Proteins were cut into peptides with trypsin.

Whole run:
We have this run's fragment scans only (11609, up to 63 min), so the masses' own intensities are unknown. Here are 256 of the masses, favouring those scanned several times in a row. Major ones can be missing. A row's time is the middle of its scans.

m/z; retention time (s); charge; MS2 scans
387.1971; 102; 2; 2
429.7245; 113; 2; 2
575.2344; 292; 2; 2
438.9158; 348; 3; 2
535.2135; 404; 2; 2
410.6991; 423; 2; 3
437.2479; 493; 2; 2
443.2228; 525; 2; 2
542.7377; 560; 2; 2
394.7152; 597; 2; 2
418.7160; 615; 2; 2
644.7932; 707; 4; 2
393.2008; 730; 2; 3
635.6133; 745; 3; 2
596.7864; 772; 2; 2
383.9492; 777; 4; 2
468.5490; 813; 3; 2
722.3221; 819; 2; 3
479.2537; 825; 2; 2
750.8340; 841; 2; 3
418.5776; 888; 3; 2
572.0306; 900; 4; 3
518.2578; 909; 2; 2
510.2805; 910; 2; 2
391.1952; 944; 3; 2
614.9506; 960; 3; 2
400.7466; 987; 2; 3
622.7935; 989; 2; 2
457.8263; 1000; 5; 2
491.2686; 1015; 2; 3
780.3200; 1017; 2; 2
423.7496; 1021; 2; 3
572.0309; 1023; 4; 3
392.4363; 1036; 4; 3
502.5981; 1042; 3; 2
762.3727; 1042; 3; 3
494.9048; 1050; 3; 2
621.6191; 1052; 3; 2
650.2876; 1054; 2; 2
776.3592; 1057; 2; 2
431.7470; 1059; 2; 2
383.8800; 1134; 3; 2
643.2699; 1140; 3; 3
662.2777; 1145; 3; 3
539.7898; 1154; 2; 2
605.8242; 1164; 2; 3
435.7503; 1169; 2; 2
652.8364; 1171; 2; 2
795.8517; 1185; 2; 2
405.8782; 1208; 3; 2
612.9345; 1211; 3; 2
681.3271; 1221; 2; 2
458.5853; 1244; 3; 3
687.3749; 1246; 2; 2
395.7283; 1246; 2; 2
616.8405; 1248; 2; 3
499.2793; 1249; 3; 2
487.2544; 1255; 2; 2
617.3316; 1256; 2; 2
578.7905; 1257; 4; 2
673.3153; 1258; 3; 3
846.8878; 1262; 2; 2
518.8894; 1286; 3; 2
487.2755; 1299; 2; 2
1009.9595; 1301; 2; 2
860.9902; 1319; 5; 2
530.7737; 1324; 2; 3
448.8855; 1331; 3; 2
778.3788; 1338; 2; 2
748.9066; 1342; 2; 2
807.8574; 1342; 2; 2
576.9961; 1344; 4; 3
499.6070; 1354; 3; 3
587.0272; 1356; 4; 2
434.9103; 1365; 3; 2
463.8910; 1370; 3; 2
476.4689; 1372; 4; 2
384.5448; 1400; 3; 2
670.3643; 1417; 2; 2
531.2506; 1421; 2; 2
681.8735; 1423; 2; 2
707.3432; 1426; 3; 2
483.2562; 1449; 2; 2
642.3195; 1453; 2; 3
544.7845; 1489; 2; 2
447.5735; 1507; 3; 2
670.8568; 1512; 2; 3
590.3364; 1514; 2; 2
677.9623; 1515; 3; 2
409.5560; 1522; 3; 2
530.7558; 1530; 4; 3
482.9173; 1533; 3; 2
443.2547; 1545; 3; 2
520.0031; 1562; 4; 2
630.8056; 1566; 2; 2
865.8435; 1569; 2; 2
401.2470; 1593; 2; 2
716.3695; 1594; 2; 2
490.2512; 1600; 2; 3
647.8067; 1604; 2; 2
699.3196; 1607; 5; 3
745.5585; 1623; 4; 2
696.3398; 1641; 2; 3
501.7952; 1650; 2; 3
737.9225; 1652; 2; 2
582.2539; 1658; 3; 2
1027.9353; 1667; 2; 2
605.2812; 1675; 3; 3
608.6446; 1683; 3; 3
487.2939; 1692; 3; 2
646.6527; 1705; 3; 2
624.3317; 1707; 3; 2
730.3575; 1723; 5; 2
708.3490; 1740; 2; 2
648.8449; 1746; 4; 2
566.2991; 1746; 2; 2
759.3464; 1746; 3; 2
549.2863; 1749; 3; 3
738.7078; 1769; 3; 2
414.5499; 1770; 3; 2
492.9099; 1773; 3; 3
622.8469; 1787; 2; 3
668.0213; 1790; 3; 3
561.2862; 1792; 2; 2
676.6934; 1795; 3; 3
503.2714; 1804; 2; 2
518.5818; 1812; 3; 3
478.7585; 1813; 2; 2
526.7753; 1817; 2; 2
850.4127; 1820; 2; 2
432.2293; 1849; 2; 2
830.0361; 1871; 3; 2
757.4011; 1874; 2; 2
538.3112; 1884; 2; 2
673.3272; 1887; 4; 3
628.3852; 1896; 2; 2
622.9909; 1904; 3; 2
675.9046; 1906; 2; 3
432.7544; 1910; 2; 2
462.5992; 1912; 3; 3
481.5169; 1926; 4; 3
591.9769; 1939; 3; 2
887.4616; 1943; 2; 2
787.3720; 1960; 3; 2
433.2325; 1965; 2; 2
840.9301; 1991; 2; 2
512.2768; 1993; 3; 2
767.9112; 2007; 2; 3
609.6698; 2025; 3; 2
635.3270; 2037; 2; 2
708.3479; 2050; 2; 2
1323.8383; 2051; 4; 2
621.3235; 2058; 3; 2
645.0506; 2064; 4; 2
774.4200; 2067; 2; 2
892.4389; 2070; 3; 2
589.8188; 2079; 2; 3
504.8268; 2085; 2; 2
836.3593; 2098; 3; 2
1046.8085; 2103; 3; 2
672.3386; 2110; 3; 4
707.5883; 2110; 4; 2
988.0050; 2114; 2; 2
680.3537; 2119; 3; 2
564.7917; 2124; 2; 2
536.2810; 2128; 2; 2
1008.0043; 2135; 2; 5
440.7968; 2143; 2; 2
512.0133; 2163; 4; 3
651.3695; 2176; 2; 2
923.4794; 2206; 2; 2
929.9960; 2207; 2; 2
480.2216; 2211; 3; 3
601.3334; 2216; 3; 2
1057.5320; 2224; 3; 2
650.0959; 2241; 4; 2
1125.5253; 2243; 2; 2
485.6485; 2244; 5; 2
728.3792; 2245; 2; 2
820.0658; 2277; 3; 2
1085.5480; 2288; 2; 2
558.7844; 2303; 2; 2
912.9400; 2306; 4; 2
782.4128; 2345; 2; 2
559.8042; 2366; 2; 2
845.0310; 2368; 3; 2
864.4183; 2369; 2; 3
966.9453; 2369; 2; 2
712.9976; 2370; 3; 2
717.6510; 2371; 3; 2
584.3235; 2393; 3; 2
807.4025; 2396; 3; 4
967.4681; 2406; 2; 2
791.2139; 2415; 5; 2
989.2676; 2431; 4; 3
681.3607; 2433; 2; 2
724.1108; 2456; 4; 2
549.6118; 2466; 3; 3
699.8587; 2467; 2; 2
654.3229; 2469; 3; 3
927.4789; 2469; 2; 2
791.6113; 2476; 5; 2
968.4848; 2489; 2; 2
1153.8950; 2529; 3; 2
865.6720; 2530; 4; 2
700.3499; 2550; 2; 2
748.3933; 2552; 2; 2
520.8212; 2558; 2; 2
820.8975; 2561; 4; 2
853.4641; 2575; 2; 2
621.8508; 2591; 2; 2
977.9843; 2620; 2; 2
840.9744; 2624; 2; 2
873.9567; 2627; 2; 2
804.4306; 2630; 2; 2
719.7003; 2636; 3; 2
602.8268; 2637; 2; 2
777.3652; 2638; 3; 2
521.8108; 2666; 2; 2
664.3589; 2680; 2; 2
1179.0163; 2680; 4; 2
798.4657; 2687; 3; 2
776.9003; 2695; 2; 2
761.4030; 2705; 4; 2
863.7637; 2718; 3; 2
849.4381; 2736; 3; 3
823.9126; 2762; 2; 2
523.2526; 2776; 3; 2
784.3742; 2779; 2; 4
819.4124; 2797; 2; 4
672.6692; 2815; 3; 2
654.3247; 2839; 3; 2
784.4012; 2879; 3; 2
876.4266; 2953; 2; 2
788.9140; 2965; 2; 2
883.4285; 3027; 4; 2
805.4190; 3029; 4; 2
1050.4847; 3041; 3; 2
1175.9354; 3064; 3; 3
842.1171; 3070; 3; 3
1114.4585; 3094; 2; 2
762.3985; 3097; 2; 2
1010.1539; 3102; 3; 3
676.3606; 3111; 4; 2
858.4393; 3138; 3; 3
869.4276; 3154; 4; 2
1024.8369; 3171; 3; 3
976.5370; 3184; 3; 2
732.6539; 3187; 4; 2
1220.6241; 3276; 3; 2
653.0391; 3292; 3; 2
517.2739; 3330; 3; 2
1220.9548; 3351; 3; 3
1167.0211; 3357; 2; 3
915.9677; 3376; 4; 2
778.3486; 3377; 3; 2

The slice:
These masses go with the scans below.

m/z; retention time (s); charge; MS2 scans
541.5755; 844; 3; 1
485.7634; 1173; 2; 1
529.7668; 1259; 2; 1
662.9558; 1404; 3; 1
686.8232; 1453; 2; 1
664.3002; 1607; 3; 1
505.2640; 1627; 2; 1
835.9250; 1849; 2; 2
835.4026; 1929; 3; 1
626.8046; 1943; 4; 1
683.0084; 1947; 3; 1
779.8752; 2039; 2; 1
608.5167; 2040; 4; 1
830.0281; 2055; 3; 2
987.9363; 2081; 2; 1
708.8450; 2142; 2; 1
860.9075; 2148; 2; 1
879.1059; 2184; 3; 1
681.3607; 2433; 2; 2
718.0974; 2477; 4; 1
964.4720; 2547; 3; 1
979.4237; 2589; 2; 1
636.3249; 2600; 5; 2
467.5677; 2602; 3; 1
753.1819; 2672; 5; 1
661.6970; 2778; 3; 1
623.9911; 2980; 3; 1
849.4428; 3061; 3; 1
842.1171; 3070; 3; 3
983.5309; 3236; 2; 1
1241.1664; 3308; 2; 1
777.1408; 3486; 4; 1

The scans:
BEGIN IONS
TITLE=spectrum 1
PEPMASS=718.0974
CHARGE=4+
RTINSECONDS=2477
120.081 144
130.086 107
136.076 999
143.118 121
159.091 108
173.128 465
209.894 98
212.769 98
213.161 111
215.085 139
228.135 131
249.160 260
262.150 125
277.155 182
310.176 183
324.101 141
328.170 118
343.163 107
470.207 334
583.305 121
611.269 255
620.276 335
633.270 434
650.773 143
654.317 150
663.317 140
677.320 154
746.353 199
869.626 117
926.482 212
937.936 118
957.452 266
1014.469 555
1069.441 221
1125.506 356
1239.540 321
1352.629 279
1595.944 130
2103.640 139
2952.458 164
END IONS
Candidate: SLGPHSC(+57.02)SAN(+0.98)GLGLYLVQGPNLYC(+57.02)YK 75%; something else 25%
Matched peaks:
| m/z | ion |
|---|---|
| 136.08 | Y immonium |
| 1014.47 | y8 |
| 173.13 | a2 |
| 633.27 | y4 |
| 1125.51 | y9-NH3 |
| 620.28 | b13^2 |
| 470.21 | y3 |
| 1239.54 | b13 |
| 1352.63 | b14 |
| 957.45 | y7 |
| 249.16 | internal-LY-CO |
| 611.27 | b13-H2O^2 |
| 1069.44 | b11 |
| 746.35 | y5 |
| 310.18 | y2 |
| 277.16 | internal-LY |
| 324.10 | internal-YC(+57.02) |
| 228.14 | internal-VQ |
| 213.16 | internal-LV |
| 343.16 | internal-N(+0.98)GLG |
| 130.09 | y1-NH3 |

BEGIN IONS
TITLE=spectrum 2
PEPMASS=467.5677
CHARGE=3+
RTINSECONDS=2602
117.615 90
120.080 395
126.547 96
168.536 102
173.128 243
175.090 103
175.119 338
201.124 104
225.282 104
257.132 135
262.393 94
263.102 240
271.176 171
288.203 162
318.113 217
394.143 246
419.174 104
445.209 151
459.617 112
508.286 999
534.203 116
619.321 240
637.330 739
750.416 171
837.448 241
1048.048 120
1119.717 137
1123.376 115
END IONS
Candidate: FDMAVSLEGYLR 99%
Matched peaks:
| m/z | ion |
|---|---|
| 508.29 | y4 |
| 637.33 | y5 |
| 120.08 | F immonium |
| 175.12 | y1 |
| 394.14 | b3 |
| 173.13 | internal-SL-CO |
| 837.45 | y7 |
| 263.10 | b2 |
| 619.32 | y5-H2O |
| 318.11 | internal-DMA |
| 271.18 | y2-NH3 |
| 750.42 | y6 |
| 288.20 | y2 |
| 201.12 | internal-SL |

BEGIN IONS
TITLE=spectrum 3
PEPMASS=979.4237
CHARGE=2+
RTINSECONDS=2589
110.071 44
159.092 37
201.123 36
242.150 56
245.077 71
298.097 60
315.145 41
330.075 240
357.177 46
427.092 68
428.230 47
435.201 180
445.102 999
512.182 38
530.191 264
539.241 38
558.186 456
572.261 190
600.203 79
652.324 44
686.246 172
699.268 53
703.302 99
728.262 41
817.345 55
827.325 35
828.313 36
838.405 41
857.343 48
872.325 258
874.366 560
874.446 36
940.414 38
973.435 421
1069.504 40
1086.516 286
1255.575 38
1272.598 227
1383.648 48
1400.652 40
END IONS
Candidate: C(+39.99)GEDLQWLVGNMHC(+57.02)QK 70%; something else 30%
Matched peaks:
| m/z | ion |
|---|---|
| 445.10 | b4 |
| 874.37 | y7 |
| 558.19 | b5 |
| 973.44 | y8 |
| 1086.52 | y9 |
| 530.19 | a5 |
| 872.33 | b7 |
| 330.08 | b3 |
| 1272.60 | y10 |
| 572.26 | y4 |
| 435.20 | y3 |
| 686.25 | b6 |
| 703.30 | y5 |
| 245.08 | internal-ED |
| 427.09 | b4-H2O |
| 298.10 | internal-HC(+57.02) |
| 242.15 | internal-LQ |
| 817.35 | y6 |
| 857.34 | y7-NH3 |
| 428.23 | internal-LQW |
| 357.18 | internal-DLQ |
| 110.07 | H immonium |
| 315.15 | internal-QW |
| 1400.65 | y11 |
| 1255.58 | y10-NH3 |
| 159.09 | W immonium |

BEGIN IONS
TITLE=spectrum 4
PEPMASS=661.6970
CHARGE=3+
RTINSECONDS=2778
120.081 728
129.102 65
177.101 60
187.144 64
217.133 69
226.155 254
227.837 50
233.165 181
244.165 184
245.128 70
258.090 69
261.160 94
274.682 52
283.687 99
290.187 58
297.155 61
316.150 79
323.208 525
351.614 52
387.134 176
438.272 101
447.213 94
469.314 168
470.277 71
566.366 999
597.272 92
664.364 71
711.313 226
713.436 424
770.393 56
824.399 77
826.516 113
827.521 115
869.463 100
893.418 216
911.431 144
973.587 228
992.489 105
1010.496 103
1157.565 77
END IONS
Candidate: C(+57.02)PEPLGGLSVFIFPPKPK 95%
Matched peaks:
| m/z | ion |
|---|---|
| 566.37 | y5 |
| 120.08 | F immonium |
| 323.21 | internal-PPK |
| 713.44 | y6 |
| 226.16 | y2-H2O |
| 973.59 | y8 |
| 711.31 | b7 |
| 893.42 | b9-H2O |
| 244.17 | y2 |
| 233.17 | internal-FI-CO |
| 387.13 | b3 |
| 469.31 | y4 |
| 911.43 | b9 |
| 827.52 | y7 isotope |
| 826.52 | y7 |
| 992.49 | b10-H2O |
| 1010.50 | b10 |
| 438.27 | internal-PLGGL |
| 283.69 | y5^2 |
| 261.16 | internal-FI |
| 597.27 | b5 |
| 824.40 | b8 |
| 1157.57 | b11 |
| 470.28 | internal-FPPK |
| 245.13 | internal-FP |
| 217.13 | internal-FP-CO |
| 258.09 | b2 |
| 129.10 | y1-H2O |

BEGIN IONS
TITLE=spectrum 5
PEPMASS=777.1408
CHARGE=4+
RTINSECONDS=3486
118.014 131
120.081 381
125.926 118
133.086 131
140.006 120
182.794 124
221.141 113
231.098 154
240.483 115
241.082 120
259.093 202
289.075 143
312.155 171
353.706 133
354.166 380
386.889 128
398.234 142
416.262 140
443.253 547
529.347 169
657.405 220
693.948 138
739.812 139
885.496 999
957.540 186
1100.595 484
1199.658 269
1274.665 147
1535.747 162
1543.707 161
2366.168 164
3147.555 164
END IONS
Candidate: EELATFDPVDNIVFNMAVGSAPMQLQLR 90%
Matched peaks:
| m/z | ion |
|---|---|
| 885.50 | y7 |
| 443.25 | y7^2 |
| 1100.60 | y10 |
| 120.08 | F immonium |
| 354.17 | b3-H2O |
| 1199.66 | y11 |
| 657.41 | y5 |
| 259.09 | b2 |
| 312.16 | internal-DPV |
| 529.35 | y4 |
| 231.10 | a2 |
| 416.26 | y3 |
| 241.08 | b2-H2O |

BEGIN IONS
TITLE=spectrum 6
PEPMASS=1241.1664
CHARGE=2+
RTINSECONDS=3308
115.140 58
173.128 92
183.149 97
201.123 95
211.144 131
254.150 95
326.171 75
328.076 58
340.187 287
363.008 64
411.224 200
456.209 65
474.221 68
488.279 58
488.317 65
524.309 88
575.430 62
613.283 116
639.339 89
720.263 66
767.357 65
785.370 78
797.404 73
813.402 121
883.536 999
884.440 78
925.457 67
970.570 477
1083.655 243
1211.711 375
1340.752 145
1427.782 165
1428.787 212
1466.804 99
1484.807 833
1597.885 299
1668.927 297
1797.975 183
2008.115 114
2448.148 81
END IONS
Candidate: VTASDPLEALGSEGALSPGGLASLLR 99%
Matched peaks:
| m/z | ion |
|---|---|
| 883.54 | y9 |
| 1484.81 | y16 |
| 970.57 | y10 |
| 1211.71 | y13 |
| 1597.89 | y17 |
| 1668.93 | y18 |
| 340.19 | internal-PLE |
| 1083.66 | y11 |
| 1428.79 | y15 isotope |
| 411.22 | internal-PLEA |
| 1797.98 | y19 |
| 1427.78 | y15 |
| 1340.75 | y14 |
| 211.14 | internal-PL |
| 813.40 | b8 |
| 2008.12 | y21 |
| 1466.80 | y16-H2O |
| 183.15 | internal-PL-CO |
| 201.12 | b2 |
| 254.15 | b3-H2O |
| 173.13 | a2 |
| 524.31 | internal-PLEAL |
| 884.44 | b9 |
| 326.17 | internal-DPL |
| 474.22 | b5 |
| 488.32 | y4 |
| 456.21 | b5-H2O |

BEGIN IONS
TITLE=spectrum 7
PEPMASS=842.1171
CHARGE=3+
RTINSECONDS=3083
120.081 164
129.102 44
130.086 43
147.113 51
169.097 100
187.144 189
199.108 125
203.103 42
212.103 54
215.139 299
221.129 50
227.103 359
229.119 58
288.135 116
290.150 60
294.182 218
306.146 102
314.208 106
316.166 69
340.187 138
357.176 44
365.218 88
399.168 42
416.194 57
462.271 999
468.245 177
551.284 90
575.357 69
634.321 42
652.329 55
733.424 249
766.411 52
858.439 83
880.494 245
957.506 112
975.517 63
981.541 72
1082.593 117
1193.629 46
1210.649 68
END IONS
Candidate: TLVEQGFTVPEIQTTFGTIPAFK 99%
Matched peaks:
| m/z | ion |
|---|---|
| 462.27 | y4 |
| 227.10 | internal-PE |
| 215.14 | b2 |
| 733.42 | y7 |
| 880.49 | y8 |
| 294.18 | y2 |
| 187.14 | a2 |
| 468.25 | internal-PEIQ |
| 120.08 | F immonium |
| 340.19 | internal-PEI |
| 199.11 | internal-PE-CO |
| 1082.59 | y10 |
| 288.14 | internal-GFT-H2O |
| 957.51 | b9-H2O |
| 314.21 | b3 |
| 306.15 | internal-GFT |
| 169.10 | internal-PA |
| 365.22 | y3 |
| 858.44 | b8-H2O |
| 981.54 | y9 |
| 316.17 | internal-PAF |
| 575.36 | y5 |
| 1210.65 | y11 |
| 975.52 | b9 |
| 229.12 | internal-VE |
| 766.41 | y14-H2O^2 |
| 147.11 | y1 |
| 1193.63 | y11-NH3 |
| 129.10 | y1-H2O |
| 357.18 | internal-VEQ |
| 130.09 | y1-NH3 |
| 203.10 | internal-TT |

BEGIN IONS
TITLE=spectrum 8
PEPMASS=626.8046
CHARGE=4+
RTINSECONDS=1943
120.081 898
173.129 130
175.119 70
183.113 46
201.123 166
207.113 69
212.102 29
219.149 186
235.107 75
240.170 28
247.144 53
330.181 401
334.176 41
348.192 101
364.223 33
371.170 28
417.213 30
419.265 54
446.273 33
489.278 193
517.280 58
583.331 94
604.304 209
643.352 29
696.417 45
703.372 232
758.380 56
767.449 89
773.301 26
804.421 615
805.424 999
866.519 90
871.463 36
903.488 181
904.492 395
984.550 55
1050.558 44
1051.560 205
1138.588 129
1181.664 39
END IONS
Candidate: QQNC(+57.02)QGGFSSTQDTVVALHALSR 90%
Matched peaks:
| m/z | ion |
|---|---|
| 120.08 | F immonium |
| 583.33 | y5 |
| 866.52 | y8 |
| 767.45 | y7 |
| 175.12 | y1 |
| 696.42 | y6 |
| 1181.66 | y11 |
| 446.27 | y4 |
| 371.17 | b3 |
| 773.30 | b7 |
Probably co-isolated: LSFVTVDSNLR, 2+, precursor 625.84. Ions: b2 201.12, b3 348.19, y4 489.28, y5 604.30, y6 703.37, y7 804.42, y8 903.49, y9 1050.56

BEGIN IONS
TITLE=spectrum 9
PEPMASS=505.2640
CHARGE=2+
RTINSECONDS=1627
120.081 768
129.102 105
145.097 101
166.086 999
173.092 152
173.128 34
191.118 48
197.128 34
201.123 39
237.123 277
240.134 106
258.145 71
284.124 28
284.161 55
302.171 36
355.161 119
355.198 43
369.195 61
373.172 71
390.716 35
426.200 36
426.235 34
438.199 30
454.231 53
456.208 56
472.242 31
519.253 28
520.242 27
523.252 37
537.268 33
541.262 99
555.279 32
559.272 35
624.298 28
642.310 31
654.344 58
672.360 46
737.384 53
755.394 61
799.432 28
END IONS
Candidate: EKDVSLTAF 99%
Matched peaks:
| m/z | ion |
|---|---|
| 166.09 | y1 |
| 120.08 | F immonium |
| 237.12 | y2 |
| 173.09 | internal-TA |
| 355.16 | b3-H2O |
| 240.13 | b2-H2O |
| 145.10 | internal-TA-CO |
| 541.26 | b5-H2O |
| 258.15 | b2 |
| 373.17 | b3 |
| 755.39 | b7-H2O |
| 654.34 | b6-H2O |
| 284.16 | internal-SLT-H2O |
| 454.23 | b4-H2O |
| 672.36 | b6 |
| 201.12 | internal-SL |
| 302.17 | internal-SLT |
| 559.27 | b5 |
| 173.13 | internal-SL-CO |
| 472.24 | b4 |

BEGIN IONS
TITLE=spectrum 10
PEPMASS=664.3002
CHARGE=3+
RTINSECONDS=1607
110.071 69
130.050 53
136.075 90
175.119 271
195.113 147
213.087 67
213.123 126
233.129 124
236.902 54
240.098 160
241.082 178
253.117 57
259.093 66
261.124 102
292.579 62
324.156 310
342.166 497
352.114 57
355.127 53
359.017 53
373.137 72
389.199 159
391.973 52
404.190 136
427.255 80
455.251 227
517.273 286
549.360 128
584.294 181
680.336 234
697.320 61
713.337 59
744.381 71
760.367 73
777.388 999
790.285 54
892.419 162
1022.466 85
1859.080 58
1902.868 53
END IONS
Candidate: (+26.02)-VSEIEEEQEDPYLNDR 90%
Matched peaks:
| m/z | ion |
|---|---|
| 777.39 | y6 |
| 342.17 | b3 |
| 324.16 | b3-H2O |
| 517.27 | y4 |
| 175.12 | y1 |
| 680.34 | y5 |
| 455.25 | b4 |
| 584.29 | b5 |
| 241.08 | internal-EE-H2O |
| 892.42 | y7 |
| 389.20 | y6^2 |
| 195.11 | b2-H2O |
| 404.19 | y3 |
| 213.12 | b2 |
| 233.13 | internal-PY-CO |
| 261.12 | internal-PY |
| 136.08 | Y immonium |
| 427.26 | a4 |
| 760.37 | y6-NH3 |
| 373.14 | internal-QED |
| 213.09 | internal-DP |
| 259.09 | internal-EE |
| 713.34 | b6 |
| 355.13 | internal-QED-H2O |

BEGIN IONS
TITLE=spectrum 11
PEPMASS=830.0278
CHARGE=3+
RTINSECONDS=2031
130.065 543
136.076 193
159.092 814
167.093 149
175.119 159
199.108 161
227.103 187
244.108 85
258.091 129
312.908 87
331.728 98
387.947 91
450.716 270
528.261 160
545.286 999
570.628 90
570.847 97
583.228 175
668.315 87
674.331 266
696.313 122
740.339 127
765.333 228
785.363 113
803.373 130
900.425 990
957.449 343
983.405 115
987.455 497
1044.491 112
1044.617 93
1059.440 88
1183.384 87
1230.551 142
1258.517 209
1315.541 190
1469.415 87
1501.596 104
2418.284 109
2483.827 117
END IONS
Candidate: (+57.02)-SWDHLTC(+57.02)TAEGWSPEEPC(+57.02)LR 30%; SWDH(+57.02)LTC(+57.02)TAEGWSPEEPC(+57.02)LR 25%; SWD(+57.02)HLTC(+57.02)TAEGWSPEEPC(+57.02)LR 10%; something else 35%
The peaks do not settle the modification site.
Matched peaks (best match):
| m/z | ion |
|---|---|
| 545.29 | y4 |
| 900.43 | y7 |
| 159.09 | W immonium |
| 987.46 | y8 |
| 450.72 | y7^2 |
| 674.33 | y5 |
| 1258.52 | b10 |
| 1315.54 | b11 |
| 227.10 | internal-PE |
| 583.23 | b4 |
| 199.11 | internal-PE-CO |
| 528.26 | y4-NH3 |
| 175.12 | y1 |
| 1230.55 | y10 |
| 803.37 | y6 |
| 258.09 | internal-PC(+57.02) |
| 696.31 | b5 |
| 785.36 | y6-H2O |
| 668.32 | a5 |
| 244.11 | internal-GW |

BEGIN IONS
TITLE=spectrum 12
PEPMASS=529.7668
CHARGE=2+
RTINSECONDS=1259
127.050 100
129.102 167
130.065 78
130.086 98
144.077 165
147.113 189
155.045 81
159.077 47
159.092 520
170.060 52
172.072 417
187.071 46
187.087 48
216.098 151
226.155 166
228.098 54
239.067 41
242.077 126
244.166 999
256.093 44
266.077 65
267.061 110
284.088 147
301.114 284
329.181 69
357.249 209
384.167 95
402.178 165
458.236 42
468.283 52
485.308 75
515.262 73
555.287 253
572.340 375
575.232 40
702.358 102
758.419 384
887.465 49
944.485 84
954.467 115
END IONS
Candidate: NGEWSQLPK 99%
Matched peaks:
| m/z | ion |
|---|---|
| 244.17 | y2 |
| 159.09 | W immonium |
| 172.07 | b2 |
| 758.42 | y6 |
| 572.34 | y5 |
| 301.11 | b3 |
| 357.25 | y3 |
| 147.11 | y1 |
| 129.10 | y1-H2O |
| 226.16 | y2-H2O |
| 144.08 | a2 |
| 402.18 | internal-WSQ |
| 216.10 | internal-SQ |
| 284.09 | b3-NH3 |
| 130.09 | y1-NH3 |
| 384.17 | internal-WSQ-H2O |
| 944.49 | y8 |
| 155.05 | b2-NH3 |
| 485.31 | y4 |
| 515.26 | internal-WSQL |
| 329.18 | internal-SQL |
| 468.28 | y4-NH3 |
| 887.47 | y7 |
| 159.08 | internal-GE-CO |
| 187.07 | internal-GE |

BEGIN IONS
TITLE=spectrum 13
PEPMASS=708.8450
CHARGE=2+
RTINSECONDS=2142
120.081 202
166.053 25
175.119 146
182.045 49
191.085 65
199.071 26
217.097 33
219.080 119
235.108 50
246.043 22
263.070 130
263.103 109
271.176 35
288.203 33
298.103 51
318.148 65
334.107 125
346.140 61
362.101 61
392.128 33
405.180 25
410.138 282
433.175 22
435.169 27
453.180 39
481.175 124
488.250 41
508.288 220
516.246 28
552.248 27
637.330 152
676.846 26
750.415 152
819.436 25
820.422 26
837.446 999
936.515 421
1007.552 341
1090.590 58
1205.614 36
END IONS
Against scan 2, this peptide measures about 15.99 Da heavier. Recurring here: that scan's b2, y1, y2, y4, y5, y6 and y7. Shifted by that mass: that scan's b3 to 410.14.
Candidate: FDM(+15.99)AVSLEGYLR 99%
Matched peaks:
| m/z | ion |
|---|---|
| 837.45 | y7 |
| 936.52 | y8 |
| 1007.55 | y9 |
| 410.14 | b3 |
| 508.29 | y4 |
| 120.08 | F immonium |
| 750.42 | y6 |
| 637.33 | y5 |
| 175.12 | y1 |
| 263.07 | internal-DM(+15.99) |
| 334.11 | internal-DM(+15.99)A |
| 481.18 | b4 |
| 219.08 | internal-M(+15.99)A |
| 263.10 | b2 |
| 318.15 | internal-M(+15.99)AV |
| 191.09 | internal-M(+15.99)A-CO |
| 346.14 | b3-CH4SO |
| 1090.59 | y10-CH4SO |
| 235.11 | a2 |
| 453.18 | a4 |
| 1205.61 | y11-CH4SO |
| 271.18 | y2-NH3 |
| 288.20 | y2 |
| 392.13 | b3-H2O |
| 516.25 | b5-CH4SO |
| 676.85 | parent-CH4SO^2 |
| 820.42 | y7-NH3 |
| 819.44 | y7-H2O |
| 405.18 | internal-M(+15.99)AVS |
| 433.18 | internal-DM(+15.99)AV |

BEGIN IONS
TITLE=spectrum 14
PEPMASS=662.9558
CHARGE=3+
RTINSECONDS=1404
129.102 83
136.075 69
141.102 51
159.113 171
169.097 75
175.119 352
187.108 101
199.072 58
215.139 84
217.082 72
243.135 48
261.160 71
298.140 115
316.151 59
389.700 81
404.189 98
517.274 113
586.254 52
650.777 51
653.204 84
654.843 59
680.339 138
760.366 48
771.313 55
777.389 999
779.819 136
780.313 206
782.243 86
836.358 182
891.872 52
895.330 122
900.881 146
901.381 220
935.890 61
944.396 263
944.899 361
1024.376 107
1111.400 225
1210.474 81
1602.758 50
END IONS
Compared with scan 10, this peptide measures about 4.03 Da lighter. The peaks in common include scan 10's y1, y3, y4, y5 and y6.
Candidate: VSEIEEEQEDPYLNDR plus a sodium ion in place of a proton (+21.982 Da), site not determined 90%
Matched peaks:
| m/z | ion |
|---|---|
| 777.39 | y6 |
| 944.90 | y15^2 isotope |
| 175.12 | y1 |
| 944.40 | y15^2 |
| 901.38 | y14^2 isotope |
| 836.36 | y13^2 |
| 159.11 | a2 |
| 900.88 | y14^2 |
| 680.34 | y5 |
| 779.82 | y12^2 |
| 298.14 | b3-H2O |
| 517.27 | y4 |
| 187.11 | b2 |
| 404.19 | y3 |
| 215.14 | internal-EI-CO |
| 1210.47 | b10 |
| 169.10 | b2-H2O |
| 217.08 | internal-SE |
| 136.08 | Y immonium |
| 935.89 | y15-NH3^2 |
| 316.15 | b3 |
| 199.07 | internal-SE-H2O |
| 891.87 | y14-H2O^2 |
| 586.25 | y9^2 |
| 650.78 | y10^2 |
| 760.37 | y6-NH3 |
| 243.14 | internal-EI |

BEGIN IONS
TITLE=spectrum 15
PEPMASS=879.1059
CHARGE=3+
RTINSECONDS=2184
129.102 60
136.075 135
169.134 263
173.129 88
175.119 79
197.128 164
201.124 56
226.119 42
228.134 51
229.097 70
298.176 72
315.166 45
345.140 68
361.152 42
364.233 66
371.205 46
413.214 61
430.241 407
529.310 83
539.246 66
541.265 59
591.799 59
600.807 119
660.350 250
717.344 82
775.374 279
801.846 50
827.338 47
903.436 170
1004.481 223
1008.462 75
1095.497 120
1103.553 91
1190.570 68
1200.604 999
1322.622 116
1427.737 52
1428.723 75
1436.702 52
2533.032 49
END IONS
Candidate: DKLSDSAYQSINIPVTQDMVPSAR 99%
Matched peaks:
| m/z | ion |
|---|---|
| 1200.60 | y11 |
| 430.24 | y4 |
| 775.37 | y7 |
| 169.13 | internal-PV-CO |
| 660.35 | y6 |
| 1004.48 | y9 |
| 903.44 | y8 |
| 197.13 | internal-PV |
| 136.08 | Y immonium |
| 1095.50 | b10 |
| 600.81 | y11^2 |
| 1322.62 | b12 |
| 1103.55 | y10 |
| 173.13 | internal-LS-CO |
| 529.31 | y5 |
| 717.34 | b7 |
| 175.12 | y1 |
| 1008.46 | b9 |
| 298.18 | internal-PVT |
| 1190.57 | b11-H2O |
| 345.14 | internal-TQD |
| 539.25 | b10-H2O^2 |
| 413.21 | y4-NH3 |
| 541.27 | b5-H2O |
| 591.80 | y11-H2O^2 |
| 201.12 | internal-LS |
| 1427.74 | y13 |
| 228.13 | internal-IN |
| 315.17 | internal-SIN |
| 226.12 | b2-H2O |

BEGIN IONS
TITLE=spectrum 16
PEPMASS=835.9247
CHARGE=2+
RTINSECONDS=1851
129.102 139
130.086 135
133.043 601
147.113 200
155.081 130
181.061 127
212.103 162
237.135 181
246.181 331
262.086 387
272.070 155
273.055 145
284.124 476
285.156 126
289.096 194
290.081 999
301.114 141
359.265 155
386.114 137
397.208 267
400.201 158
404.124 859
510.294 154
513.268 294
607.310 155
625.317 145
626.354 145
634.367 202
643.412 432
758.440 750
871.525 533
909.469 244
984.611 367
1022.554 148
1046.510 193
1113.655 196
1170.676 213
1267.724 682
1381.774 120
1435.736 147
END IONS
Candidate: C(+57.02)ENPGELLN(+0.98)GQVIVK 99%
Matched peaks:
| m/z | ion |
|---|---|
| 290.08 | b2 |
| 404.12 | b3 |
| 758.44 | y7 |
| 1267.72 | y12 |
| 133.04 | a1 |
| 871.53 | y8 |
| 284.12 | internal-PGE |
| 643.41 | y6 |
| 262.09 | a2 |
| 984.61 | y9 |
| 246.18 | y2 |
| 397.21 | internal-PGEL |
| 1170.68 | y11 |
| 634.37 | y12^2 |
| 147.11 | y1 |
| 1113.66 | y10 |
| 212.10 | internal-NP |
| 272.07 | b2-H2O |
| 359.27 | y3 |
| 510.29 | internal-PGELL |
| 625.32 | internal-PGELLN(+0.98) |
| 301.11 | internal-N(+0.98)GQ |
| 129.10 | y1-H2O |
| 386.11 | b3-H2O |
| 130.09 | y1-NH3 |
| 155.08 | internal-PG |
| 285.16 | internal-GQV |
| 1381.77 | y13 |

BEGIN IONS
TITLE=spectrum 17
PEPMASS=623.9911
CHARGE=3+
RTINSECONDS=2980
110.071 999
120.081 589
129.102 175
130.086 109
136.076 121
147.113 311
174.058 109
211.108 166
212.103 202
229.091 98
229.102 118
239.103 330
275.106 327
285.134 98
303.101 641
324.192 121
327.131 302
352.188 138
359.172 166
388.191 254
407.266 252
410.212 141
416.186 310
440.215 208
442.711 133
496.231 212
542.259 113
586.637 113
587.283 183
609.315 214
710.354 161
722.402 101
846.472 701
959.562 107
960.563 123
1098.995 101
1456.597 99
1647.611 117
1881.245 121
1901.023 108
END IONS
Candidate: (+26.02)-M(+15.99)ELPNFHIPDNLFLK 90%
Matched peaks:
| m/z | ion |
|---|---|
| 110.07 | H immonium |
| 846.47 | y7 |
| 303.10 | b2 |
| 120.08 | F immonium |
| 239.10 | b2-CH4SO |
| 275.11 | a2 |
| 147.11 | y1 |
| 416.19 | b3 |
| 327.13 | internal-PDN |
| 388.19 | a3 |
| 407.27 | y3 |
| 609.32 | internal-PNFHI |
| 496.23 | internal-PNFH |
| 440.22 | internal-IPDN |
| 212.10 | internal-PN |
| 587.28 | internal-PDNLF |
| 129.10 | y1-H2O |
| 359.17 | internal-PNF |
| 710.35 | b6-CH4SO |
| 352.19 | b3-CH4SO |
| 960.56 | y8 isotope |
| 130.09 | y1-NH3 |
| 174.06 | b1 |
| 959.56 | y8 |
| 285.13 | internal-FH |

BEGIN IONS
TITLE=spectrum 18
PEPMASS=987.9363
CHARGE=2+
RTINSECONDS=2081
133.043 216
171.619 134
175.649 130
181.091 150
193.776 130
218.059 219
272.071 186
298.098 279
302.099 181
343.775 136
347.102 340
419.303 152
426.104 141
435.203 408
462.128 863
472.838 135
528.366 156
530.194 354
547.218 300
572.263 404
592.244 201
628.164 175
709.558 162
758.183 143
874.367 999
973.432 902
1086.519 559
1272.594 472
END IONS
Candidate: C(+57.02)GEDLQWLVGNMHC(+57.02)QK 99%
Matched peaks:
| m/z | ion |
|---|---|
| 874.37 | y7 |
| 973.43 | y8 |
| 462.13 | b4 |
| 1086.52 | y9 |
| 1272.59 | y10 |
| 435.20 | y3 |
| 572.26 | y4 |
| 347.10 | b3 |
| 298.10 | internal-HC(+57.02) |
| 218.06 | b2 |
| 133.04 | a1 |
| 302.10 | internal-GED |

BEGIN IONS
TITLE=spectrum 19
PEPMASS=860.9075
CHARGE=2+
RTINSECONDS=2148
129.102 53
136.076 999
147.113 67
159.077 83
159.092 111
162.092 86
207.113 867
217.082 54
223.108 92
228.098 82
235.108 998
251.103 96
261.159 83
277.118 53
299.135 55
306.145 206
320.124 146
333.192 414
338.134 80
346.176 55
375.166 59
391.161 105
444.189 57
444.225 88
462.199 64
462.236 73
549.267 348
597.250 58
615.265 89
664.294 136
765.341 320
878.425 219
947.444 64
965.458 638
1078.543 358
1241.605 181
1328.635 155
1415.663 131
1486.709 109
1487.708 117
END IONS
Candidate: no peptide assigned

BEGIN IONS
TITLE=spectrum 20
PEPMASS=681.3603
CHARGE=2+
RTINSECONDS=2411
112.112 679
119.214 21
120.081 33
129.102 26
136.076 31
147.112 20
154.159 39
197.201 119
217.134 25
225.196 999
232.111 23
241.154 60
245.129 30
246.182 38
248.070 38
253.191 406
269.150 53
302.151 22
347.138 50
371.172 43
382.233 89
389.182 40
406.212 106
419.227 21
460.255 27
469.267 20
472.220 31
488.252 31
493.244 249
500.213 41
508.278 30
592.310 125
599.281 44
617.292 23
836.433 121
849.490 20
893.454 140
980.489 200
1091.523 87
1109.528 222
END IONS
Candidate: (+26.02)-ILESGPFVSC(+57.02)VK 80%; something else 20%
Matched peaks:
| m/z | ion |
|---|---|
| 225.20 | a2 |
| 112.11 | a1 |
| 253.19 | b2 |
| 493.24 | y4 |
| 1109.53 | y10 |
| 980.49 | y9 |
| 893.45 | y8 |
| 592.31 | y5 |
| 836.43 | y7 |
| 406.21 | y3 |
| 382.23 | b3 |
| 1091.52 | y10-H2O |
| 347.14 | internal-VSC(+57.02) |
| 389.18 | y3-NH3 |
| 248.07 | internal-SC(+57.02) |
| 246.18 | y2 |
| 120.08 | F immonium |
| 245.13 | internal-PF |
| 508.28 | b5-H2O |
| 129.10 | y1-H2O |
| 217.13 | internal-PF-CO |
| 302.15 | internal-GPF |
| 469.27 | b4 |
| 147.11 | y1 |

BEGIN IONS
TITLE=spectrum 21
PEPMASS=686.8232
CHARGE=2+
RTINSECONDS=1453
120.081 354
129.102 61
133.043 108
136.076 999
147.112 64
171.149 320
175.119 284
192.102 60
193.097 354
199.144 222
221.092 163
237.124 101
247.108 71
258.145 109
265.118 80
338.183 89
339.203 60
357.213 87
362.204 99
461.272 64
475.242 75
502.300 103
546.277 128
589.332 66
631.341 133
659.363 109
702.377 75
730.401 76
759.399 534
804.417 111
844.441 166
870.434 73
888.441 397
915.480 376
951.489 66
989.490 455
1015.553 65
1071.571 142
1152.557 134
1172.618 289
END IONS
Candidate: GYYTEGAELVDR 99%
Matched peaks:
| m/z | ion |
|---|---|
| 136.08 | Y immonium |
| 759.40 | y7 |
| 989.49 | y9 |
| 888.44 | y8 |
| 193.10 | a2 |
| 175.12 | y1 |
| 221.09 | b2 |
| 1152.56 | y10 |
| 631.34 | y5 |
| 502.30 | y4 |
| 237.12 | internal-YT-CO |
| 265.12 | internal-YT |
| 702.38 | y6 |
| 870.43 | y8-H2O |
| 247.11 | internal-YT-H2O |
Probably co-isolated: FSGELNNEGC(+57.02)FSQQVNTK, 3+, precursor 686.98. Ions: y1 147.11, y3 362.20, y4 461.27, y5 589.33, y7 804.42, y8 951.49

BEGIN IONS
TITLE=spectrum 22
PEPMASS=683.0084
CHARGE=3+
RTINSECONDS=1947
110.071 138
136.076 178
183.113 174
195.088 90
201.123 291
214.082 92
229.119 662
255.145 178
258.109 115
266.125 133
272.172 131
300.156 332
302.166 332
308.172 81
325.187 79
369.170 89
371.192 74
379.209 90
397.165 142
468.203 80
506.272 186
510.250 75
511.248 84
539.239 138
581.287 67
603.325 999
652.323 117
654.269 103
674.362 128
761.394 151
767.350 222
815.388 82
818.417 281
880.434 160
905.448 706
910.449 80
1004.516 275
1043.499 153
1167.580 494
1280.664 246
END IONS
Candidate: LDAAMAGHIYVSGSAPSFPR 99%
Matched peaks:
| m/z | ion |
|---|---|
| 603.33 | y5 |
| 905.45 | y9 |
| 229.12 | b2 |
| 1167.58 | y11 |
| 300.16 | b3 |
| 302.17 | y5^2 |
| 201.12 | a2 |
| 818.42 | y8 |
| 1004.52 | y10 |
| 1280.66 | y12 |
| 767.35 | b8 |
| 506.27 | y4 |
| 136.08 | Y immonium |
| 255.15 | y2-NH3 |
| 880.43 | b9 |
| 1043.50 | b10 |
| 761.39 | y7 |
| 397.17 | internal-MAGH |
| 110.07 | H immonium |
| 266.13 | internal-AGH |
| 272.17 | y2 |
| 674.36 | y6 |
| 258.11 | internal-DAA |
| 195.09 | internal-GH |
| 379.21 | internal-AGHI |
| 308.17 | internal-GHI |
| 371.19 | b4 |

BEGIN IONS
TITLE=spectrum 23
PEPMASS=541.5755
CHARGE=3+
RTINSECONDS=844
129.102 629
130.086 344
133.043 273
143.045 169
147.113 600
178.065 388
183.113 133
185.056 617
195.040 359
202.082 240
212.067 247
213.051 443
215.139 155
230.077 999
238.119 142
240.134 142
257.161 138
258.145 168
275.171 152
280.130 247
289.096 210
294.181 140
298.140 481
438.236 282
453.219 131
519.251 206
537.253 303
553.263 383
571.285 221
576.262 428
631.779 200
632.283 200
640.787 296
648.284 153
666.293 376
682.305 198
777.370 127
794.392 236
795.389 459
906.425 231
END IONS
Candidate: DNLEDNQKEMMQK 99%
Matched peaks:
| m/z | ion |
|---|---|
| 230.08 | b2 |
| 129.10 | y1-H2O |
| 147.11 | y1 |
| 213.05 | b2-NH3 |
| 576.26 | y9^2 |
| 666.29 | y5 |
| 130.09 | y1-NH3 |
| 537.25 | y4 |
| 640.79 | y10^2 |
| 212.07 | b2-H2O |
| 202.08 | a2 |
| 794.39 | y6 |
| 632.28 | y10-H2O^2 isotope |
| 631.78 | y10-H2O^2 |
| 258.15 | y2-NH3 |
| 648.28 | y5-H2O |
| 275.17 | y2 |
| 257.16 | y2-H2O |
| 453.22 | y7-NH3^2 |
| 777.37 | y6-NH3 |

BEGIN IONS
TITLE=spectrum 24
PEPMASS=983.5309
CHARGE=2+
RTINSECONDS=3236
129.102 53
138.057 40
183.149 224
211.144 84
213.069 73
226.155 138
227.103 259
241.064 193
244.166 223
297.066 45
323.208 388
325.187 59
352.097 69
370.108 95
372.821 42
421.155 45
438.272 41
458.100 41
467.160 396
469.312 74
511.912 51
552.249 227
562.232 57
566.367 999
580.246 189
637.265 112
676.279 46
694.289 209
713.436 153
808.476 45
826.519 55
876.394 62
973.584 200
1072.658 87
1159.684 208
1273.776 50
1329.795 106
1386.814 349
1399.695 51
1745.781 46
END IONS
Relative to scan 4, the neutral mass is about 17.02 Da lighter. Shared peaks include scan 4's y2, y4, y5, y6, y7 and y8. Moved by the same mass: scan 4's b2 to 241.06, b3 to 370.11, b5 to 580.25, b7 to 694.29.
Candidate: C(+39.99)PEPLGGLSVFIFPPKPK 75%; something else 25%
Matched peaks:
| m/z | ion |
|---|---|
| 566.37 | y5 |
| 467.16 | b4 |
| 323.21 | internal-PPK |
| 1386.81 | y13 |
| 227.10 | internal-PE |
| 552.25 | a5 |
| 183.15 | internal-PL-CO |
| 244.17 | y2 |
| 694.29 | b7 |
| 1159.68 | y10 |
| 973.58 | y8 |
| 241.06 | b2 |
| 580.25 | b5 |
| 713.44 | y6 |
| 226.16 | y2-H2O |
| 637.27 | b6 |
| 1329.80 | y12 |
| 370.11 | b3 |
| 1072.66 | y9 |
| 211.14 | internal-PL |
| 469.31 | y4 |
| 213.07 | a2 |
| 352.10 | b3-H2O |
| 876.39 | b9-H2O |
| 325.19 | internal-PLGG |
| 562.23 | b5-H2O |
| 826.52 | y7 |
| 129.10 | y1-H2O |
| 676.28 | b7-H2O |
| 438.27 | internal-PLGGL |

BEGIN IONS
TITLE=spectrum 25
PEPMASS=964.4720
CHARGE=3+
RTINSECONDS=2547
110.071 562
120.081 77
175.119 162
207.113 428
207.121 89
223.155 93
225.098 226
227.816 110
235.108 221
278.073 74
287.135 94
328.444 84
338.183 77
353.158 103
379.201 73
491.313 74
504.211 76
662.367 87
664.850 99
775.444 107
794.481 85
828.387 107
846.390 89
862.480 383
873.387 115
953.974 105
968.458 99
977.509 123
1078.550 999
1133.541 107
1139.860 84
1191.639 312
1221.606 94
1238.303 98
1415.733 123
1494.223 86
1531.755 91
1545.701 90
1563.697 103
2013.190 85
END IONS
Candidate: SFSQAQSHIFVEDSHITDSLTWLSR 99%
Matched peaks:
| m/z | ion |
|---|---|
| 1078.55 | y9 |
| 110.07 | H immonium |
| 207.11 | a2 |
| 862.48 | y7 |
| 1191.64 | y10 |
| 225.10 | internal-SH |
| 235.11 | b2 |
| 175.12 | y1 |
| 1415.73 | y12 |
| 977.51 | y8 |
| 873.39 | b8 |
| 1133.54 | b10 |
| 775.44 | y6 |
| 1563.70 | b14 |
| 353.16 | internal-QSH |
| 664.85 | y11^2 |
| 968.46 | b9-H2O |
| 287.14 | internal-SQA |
| 1221.61 | y21^2 |
| 1545.70 | b14-H2O |
| 662.37 | y5 |
| 120.08 | F immonium |
| 338.18 | internal-SHI |
| 504.21 | b5-NH3 |

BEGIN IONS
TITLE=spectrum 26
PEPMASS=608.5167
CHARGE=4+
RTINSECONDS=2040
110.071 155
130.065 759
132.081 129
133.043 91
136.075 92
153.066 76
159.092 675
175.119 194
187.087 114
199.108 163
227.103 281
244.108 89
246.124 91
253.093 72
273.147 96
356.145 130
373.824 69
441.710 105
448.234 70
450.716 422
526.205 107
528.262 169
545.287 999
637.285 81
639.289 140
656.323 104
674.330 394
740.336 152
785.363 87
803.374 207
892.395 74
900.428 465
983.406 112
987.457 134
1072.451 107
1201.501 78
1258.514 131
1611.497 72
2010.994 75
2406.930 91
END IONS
Candidate: SWDHLTC(+57.02)TAEGWSPEEPC(+57.02)LR 99%
Matched peaks:
| m/z | ion |
|---|---|
| 545.29 | y4 |
| 159.09 | W immonium |
| 900.43 | y7 |
| 450.72 | y7^2 |
| 674.33 | y5 |
| 227.10 | internal-PE |
| 803.37 | y6 |
| 175.12 | y1 |
| 528.26 | y4-NH3 |
| 199.11 | internal-PE-CO |
| 110.07 | H immonium |
| 740.34 | b6 |
| 639.29 | b5 |
| 987.46 | y8 |
| 1258.51 | b11 |
| 356.15 | internal-PEE |
| 983.41 | b8-H2O |
| 526.21 | b4 |
| 1072.45 | b9 |
| 441.71 | y7-H2O^2 |
| 656.32 | y5-H2O |
| 273.15 | y4^2 |
| 133.04 | C(cam) immonium |
| 246.12 | a2 |
| 244.11 | internal-GW |
| 785.36 | y6-H2O |
| 1201.50 | b10 |
| 253.09 | internal-DH |
| 448.23 | y3 |

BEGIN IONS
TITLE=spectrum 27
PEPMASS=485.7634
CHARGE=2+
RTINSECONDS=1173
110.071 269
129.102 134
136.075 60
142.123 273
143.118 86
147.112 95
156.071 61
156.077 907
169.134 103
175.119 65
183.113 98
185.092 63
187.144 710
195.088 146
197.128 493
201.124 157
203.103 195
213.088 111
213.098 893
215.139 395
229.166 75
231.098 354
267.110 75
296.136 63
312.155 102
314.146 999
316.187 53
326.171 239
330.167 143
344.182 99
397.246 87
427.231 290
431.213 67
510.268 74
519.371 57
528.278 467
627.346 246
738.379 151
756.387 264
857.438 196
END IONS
Candidate: ITEVTLTGH 99%
Matched peaks:
| m/z | ion |
|---|---|
| 314.15 | y3 |
| 156.08 | y1 |
| 213.10 | y2 |
| 187.14 | a2 |
| 197.13 | b2-H2O |
| 528.28 | y5 |
| 215.14 | b2 |
| 231.10 | internal-TE |
| 427.23 | y4 |
| 110.07 | H immonium |
| 756.39 | y7 |
| 627.35 | y6 |
| 326.17 | b3-H2O |
| 857.44 | y8 |
| 203.10 | internal-TE-CO |
| 201.12 | internal-VT |
| 738.38 | y7-H2O |
| 195.09 | y2-H2O |
| 330.17 | internal-TEV |
| 213.09 | internal-TE-H2O |
| 312.16 | internal-TEV-H2O |
| 344.18 | b3 |
| 183.11 | internal-VT-H2O |
| 510.27 | y5-H2O |
| 431.21 | internal-TEVT |
| 296.14 | y3-H2O |
| 316.19 | a3 |

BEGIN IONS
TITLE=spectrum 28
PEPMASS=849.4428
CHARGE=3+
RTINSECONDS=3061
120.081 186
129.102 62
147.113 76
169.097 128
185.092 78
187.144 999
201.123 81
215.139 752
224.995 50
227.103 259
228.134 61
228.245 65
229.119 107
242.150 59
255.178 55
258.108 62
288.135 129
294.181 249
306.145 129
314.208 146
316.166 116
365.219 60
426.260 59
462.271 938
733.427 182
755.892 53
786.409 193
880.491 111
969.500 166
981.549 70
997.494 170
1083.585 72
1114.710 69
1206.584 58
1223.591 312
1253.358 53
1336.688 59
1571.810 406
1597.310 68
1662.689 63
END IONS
Against scan 7, this peptide measures about 21.98 Da heavier. The peaks in common include scan 7's b3, y1, y2, y3, y4, y7, y8 and y9.
Candidate: TLVEQGFTVPEIQTTFGTIPAFK plus a sodium ion in place of a proton (+21.982 Da), site not determined 90%
Matched peaks:
| m/z | ion |
|---|---|
| 187.14 | a2 |
| 462.27 | y4 |
| 215.14 | b2 |
| 1571.81 | y14 |
| 1223.59 | b11 |
| 294.18 | y2 |
| 786.41 | y14^2 |
| 120.08 | F immonium |
| 733.43 | y7 |
| 314.21 | b3 |
| 288.14 | internal-GFT-H2O |
| 306.15 | internal-GFT |
| 169.10 | internal-PA |
| 316.17 | internal-PAF |
| 880.49 | y8 |
| 229.12 | internal-VE |
| 201.12 | internal-TV |
| 147.11 | y1 |
| 981.55 | y9 |
| 258.11 | internal-EQ |
| 129.10 | y1-H2O |
| 365.22 | y3 |
| 1336.69 | b12 |
| 242.15 | internal-IQ |

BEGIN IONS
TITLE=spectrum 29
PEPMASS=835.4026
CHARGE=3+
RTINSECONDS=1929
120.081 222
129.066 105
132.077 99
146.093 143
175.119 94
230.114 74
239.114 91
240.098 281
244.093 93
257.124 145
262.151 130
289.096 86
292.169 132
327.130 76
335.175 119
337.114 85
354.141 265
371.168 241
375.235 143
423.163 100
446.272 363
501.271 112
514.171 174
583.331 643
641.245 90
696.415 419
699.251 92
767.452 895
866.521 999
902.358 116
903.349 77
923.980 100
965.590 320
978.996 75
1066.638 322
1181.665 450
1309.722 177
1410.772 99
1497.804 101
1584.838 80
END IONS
The same neutral mass as scan 8, at another charge and at about the same time. The peaks in common include that scan's b3, y1, y4, y5, y6, y7, y8 and y11.
Candidate: QQNC(+57.02)QGGFSSTQDTVVALHALSR 99%
Matched peaks:
| m/z | ion |
|---|---|
| 866.52 | y8 |
| 767.45 | y7 |
| 583.33 | y5 |
| 1181.67 | y11 |
| 696.42 | y6 |
| 446.27 | y4 |
| 1066.64 | y10 |
| 965.59 | y9 |
| 240.10 | b2-NH3 |
| 354.14 | b3-NH3 |
| 371.17 | b3 |
| 120.08 | F immonium |
| 1309.72 | y12 |
| 514.17 | b4-NH3 |
| 257.12 | b2 |
| 375.24 | y3 |
| 292.17 | y5^2 |
| 262.15 | y2 |
| 902.36 | b8-H2O |
| 1497.80 | y14 |
| 1410.77 | y13 |
| 175.12 | y1 |
| 244.09 | internal-QD |
| 699.25 | b6-NH3 |
| 239.11 | b2-H2O |
| 641.25 | b5-H2O |
| 289.10 | internal-C(+57.02)Q |
| 1584.84 | y15 |
| 903.35 | b8-NH3 |
| 979.00 | y19-NH3^2 |
| 230.11 | internal-TQ |

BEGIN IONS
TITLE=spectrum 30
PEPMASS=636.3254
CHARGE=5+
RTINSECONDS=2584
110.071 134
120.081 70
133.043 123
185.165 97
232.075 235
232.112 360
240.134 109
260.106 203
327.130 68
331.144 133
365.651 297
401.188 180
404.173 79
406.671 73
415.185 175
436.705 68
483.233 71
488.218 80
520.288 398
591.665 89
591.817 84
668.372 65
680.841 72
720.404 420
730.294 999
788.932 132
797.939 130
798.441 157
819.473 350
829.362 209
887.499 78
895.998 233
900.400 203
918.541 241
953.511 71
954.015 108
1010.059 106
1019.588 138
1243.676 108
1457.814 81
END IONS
Candidate: SC(+57.02)RPNDVAC(+57.02)VLDPVHTISHTVVSLPTFR 99%
Matched peaks:
| m/z | ion |
|---|---|
| 730.29 | b6 |
| 720.40 | y6 |
| 520.29 | y4 |
| 232.11 | internal-C(+57.02)V-CO |
| 819.47 | y7 |
| 365.65 | b6^2 |
| 918.54 | y8 |
| 232.08 | internal-AC(+57.02) |
| 896.00 | y16^2 |
| 829.36 | b7 |
| 900.40 | b8 |
| 260.11 | internal-C(+57.02)V |
| 415.19 | b7^2 |
| 798.44 | y14^2 isotope |
| 1019.59 | y9 |
| 110.07 | H immonium |
| 331.14 | internal-VAC(+57.02) |
| 788.93 | y14-H2O^2 |
| 797.94 | y14^2 |
| 133.04 | C(cam) immonium |
| 1243.68 | y11 |
| 954.02 | y17^2 isotope |
| 1010.06 | y18^2 |
| 1457.81 | y13 |
| 488.22 | internal-C(+57.02)VLD |
| 404.17 | b3 |
| 406.67 | b7-NH3^2 |
| 483.23 | internal-RPND |
| 953.51 | y17^2 |
| 120.08 | F immonium |
| 327.13 | internal-PND |

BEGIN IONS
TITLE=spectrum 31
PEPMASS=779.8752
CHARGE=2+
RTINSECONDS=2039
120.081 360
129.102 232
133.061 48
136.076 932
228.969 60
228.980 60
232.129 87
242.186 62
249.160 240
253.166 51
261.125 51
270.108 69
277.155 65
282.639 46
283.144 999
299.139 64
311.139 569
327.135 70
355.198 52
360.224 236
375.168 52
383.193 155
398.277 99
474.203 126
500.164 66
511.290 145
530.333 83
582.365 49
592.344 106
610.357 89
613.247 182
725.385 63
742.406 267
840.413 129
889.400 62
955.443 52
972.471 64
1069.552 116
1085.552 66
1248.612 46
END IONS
Candidate: FYYIDDPDGLKVN 99%
Matched peaks:
| m/z | ion |
|---|---|
| 283.14 | a2 |
| 136.08 | Y immonium |
| 311.14 | b2 |
| 120.08 | F immonium |
| 742.41 | y7 |
| 249.16 | internal-YI-CO |
| 360.22 | y3 |
| 383.19 | internal-PDGL |
| 511.29 | internal-PDGLK |
| 840.41 | y8-NH3 |
| 474.20 | b3 |
| 398.28 | internal-GLKV |
| 610.36 | internal-PDGLKV |
| 232.13 | y2 |
| 530.33 | y5 |
| 327.14 | internal-YY |
| 270.11 | internal-PDG |
| 1085.55 | y10 |
| 277.16 | internal-YI |
| 972.47 | y9 |
| 299.14 | internal-YY-CO |
| 725.39 | y7-NH3 |
| 242.19 | internal-LK |
| 955.44 | y9-NH3 |
| 133.06 | y1 |
| 1248.61 | y11 |

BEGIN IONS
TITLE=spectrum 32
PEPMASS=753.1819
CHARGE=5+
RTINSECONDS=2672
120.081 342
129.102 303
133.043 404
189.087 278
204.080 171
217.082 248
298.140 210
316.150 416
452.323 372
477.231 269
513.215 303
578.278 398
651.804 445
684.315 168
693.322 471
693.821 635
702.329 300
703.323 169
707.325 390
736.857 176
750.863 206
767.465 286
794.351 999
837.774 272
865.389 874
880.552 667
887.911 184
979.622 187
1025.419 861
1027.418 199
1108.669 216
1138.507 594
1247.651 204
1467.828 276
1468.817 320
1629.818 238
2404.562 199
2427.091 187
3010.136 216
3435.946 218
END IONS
Candidate: DTVIKPLLVEPEGIEREETFNTLLC(+57.02)ASETGGSEK 90%
Matched peaks:
| m/z | ion |
|---|---|
| 794.35 | y8 |
| 865.39 | y9 |
| 1025.42 | y10 |
| 880.55 | b8 |
| 1138.51 | y11 |
| 316.15 | b3 |
| 133.04 | C(cam) immonium |
| 578.28 | y6 |
| 707.33 | y7 |
| 452.32 | internal-IKPL |
| 120.08 | F immonium |
| 129.10 | y1-H2O |
| 513.22 | y10^2 |
| 767.47 | b7 |
| 189.09 | a2 |
| 837.77 | b22^3 |
| 477.23 | y5 |
| 217.08 | b2 |
| 1108.67 | b10 |
| 298.14 | b3-H2O |
| 1247.65 | b22-NH3^2 |
| 979.62 | b9 |

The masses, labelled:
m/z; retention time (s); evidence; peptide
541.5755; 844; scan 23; DNLEDNQKEMMQK
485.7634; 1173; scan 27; ITEVTLTGH
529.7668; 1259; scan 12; NGEWSQLPK
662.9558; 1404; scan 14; VSEIEEEQEDPYLNDR plus a sodium ion in place of a proton (+21.982 Da), site not determined
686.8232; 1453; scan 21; GYYTEGAELVDR
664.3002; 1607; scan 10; (+26.02)-VSEIEEEQEDPYLNDR
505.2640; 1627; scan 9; EKDVSLTAF
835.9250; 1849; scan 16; C(+57.02)ENPGELLN(+0.98)GQVIVK
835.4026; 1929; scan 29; QQNC(+57.02)QGGFSSTQDTVVALHALSR
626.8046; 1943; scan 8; QQNC(+57.02)QGGFSSTQDTVVALHALSR
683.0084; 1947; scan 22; LDAAMAGHIYVSGSAPSFPR
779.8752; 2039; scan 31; FYYIDDPDGLKVN
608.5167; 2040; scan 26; SWDHLTC(+57.02)TAEGWSPEEPC(+57.02)LR
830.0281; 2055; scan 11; (+57.02)-SWDHLTC(+57.02)TAEGWSPEEPC(+57.02)LR (only a guess)
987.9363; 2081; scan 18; C(+57.02)GEDLQWLVGNMHC(+57.02)QK
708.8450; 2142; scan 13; FDM(+15.99)AVSLEGYLR
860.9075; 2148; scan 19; unlabelled
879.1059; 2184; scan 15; DKLSDSAYQSINIPVTQDMVPSAR
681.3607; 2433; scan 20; (+26.02)-ILESGPFVSC(+57.02)VK (uncertain)
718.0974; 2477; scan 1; SLGPHSC(+57.02)SAN(+0.98)GLGLYLVQGPNLYC(+57.02)YK (uncertain)
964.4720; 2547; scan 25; SFSQAQSHIFVEDSHITDSLTWLSR
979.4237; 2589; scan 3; C(+39.99)GEDLQWLVGNMHC(+57.02)QK (uncertain)
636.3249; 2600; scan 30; SC(+57.02)RPNDVAC(+57.02)VLDPVHTISHTVVSLPTFR
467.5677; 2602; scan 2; FDMAVSLEGYLR
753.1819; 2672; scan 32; DTVIKPLLVEPEGIEREETFNTLLC(+57.02)ASETGGSEK
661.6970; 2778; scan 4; C(+57.02)PEPLGGLSVFIFPPKPK
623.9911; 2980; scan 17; (+26.02)-M(+15.99)ELPNFHIPDNLFLK
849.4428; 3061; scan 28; TLVEQGFTVPEIQTTFGTIPAFK plus a sodium ion in place of a proton (+21.982 Da), site not determined
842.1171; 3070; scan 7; TLVEQGFTVPEIQTTFGTIPAFK
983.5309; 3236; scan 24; C(+39.99)PEPLGGLSVFIFPPKPK (uncertain)
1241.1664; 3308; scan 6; VTASDPLEALGSEGALSPGGLASLLR
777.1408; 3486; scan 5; EELATFDPVDNIVFNMAVGSAPMQLQLR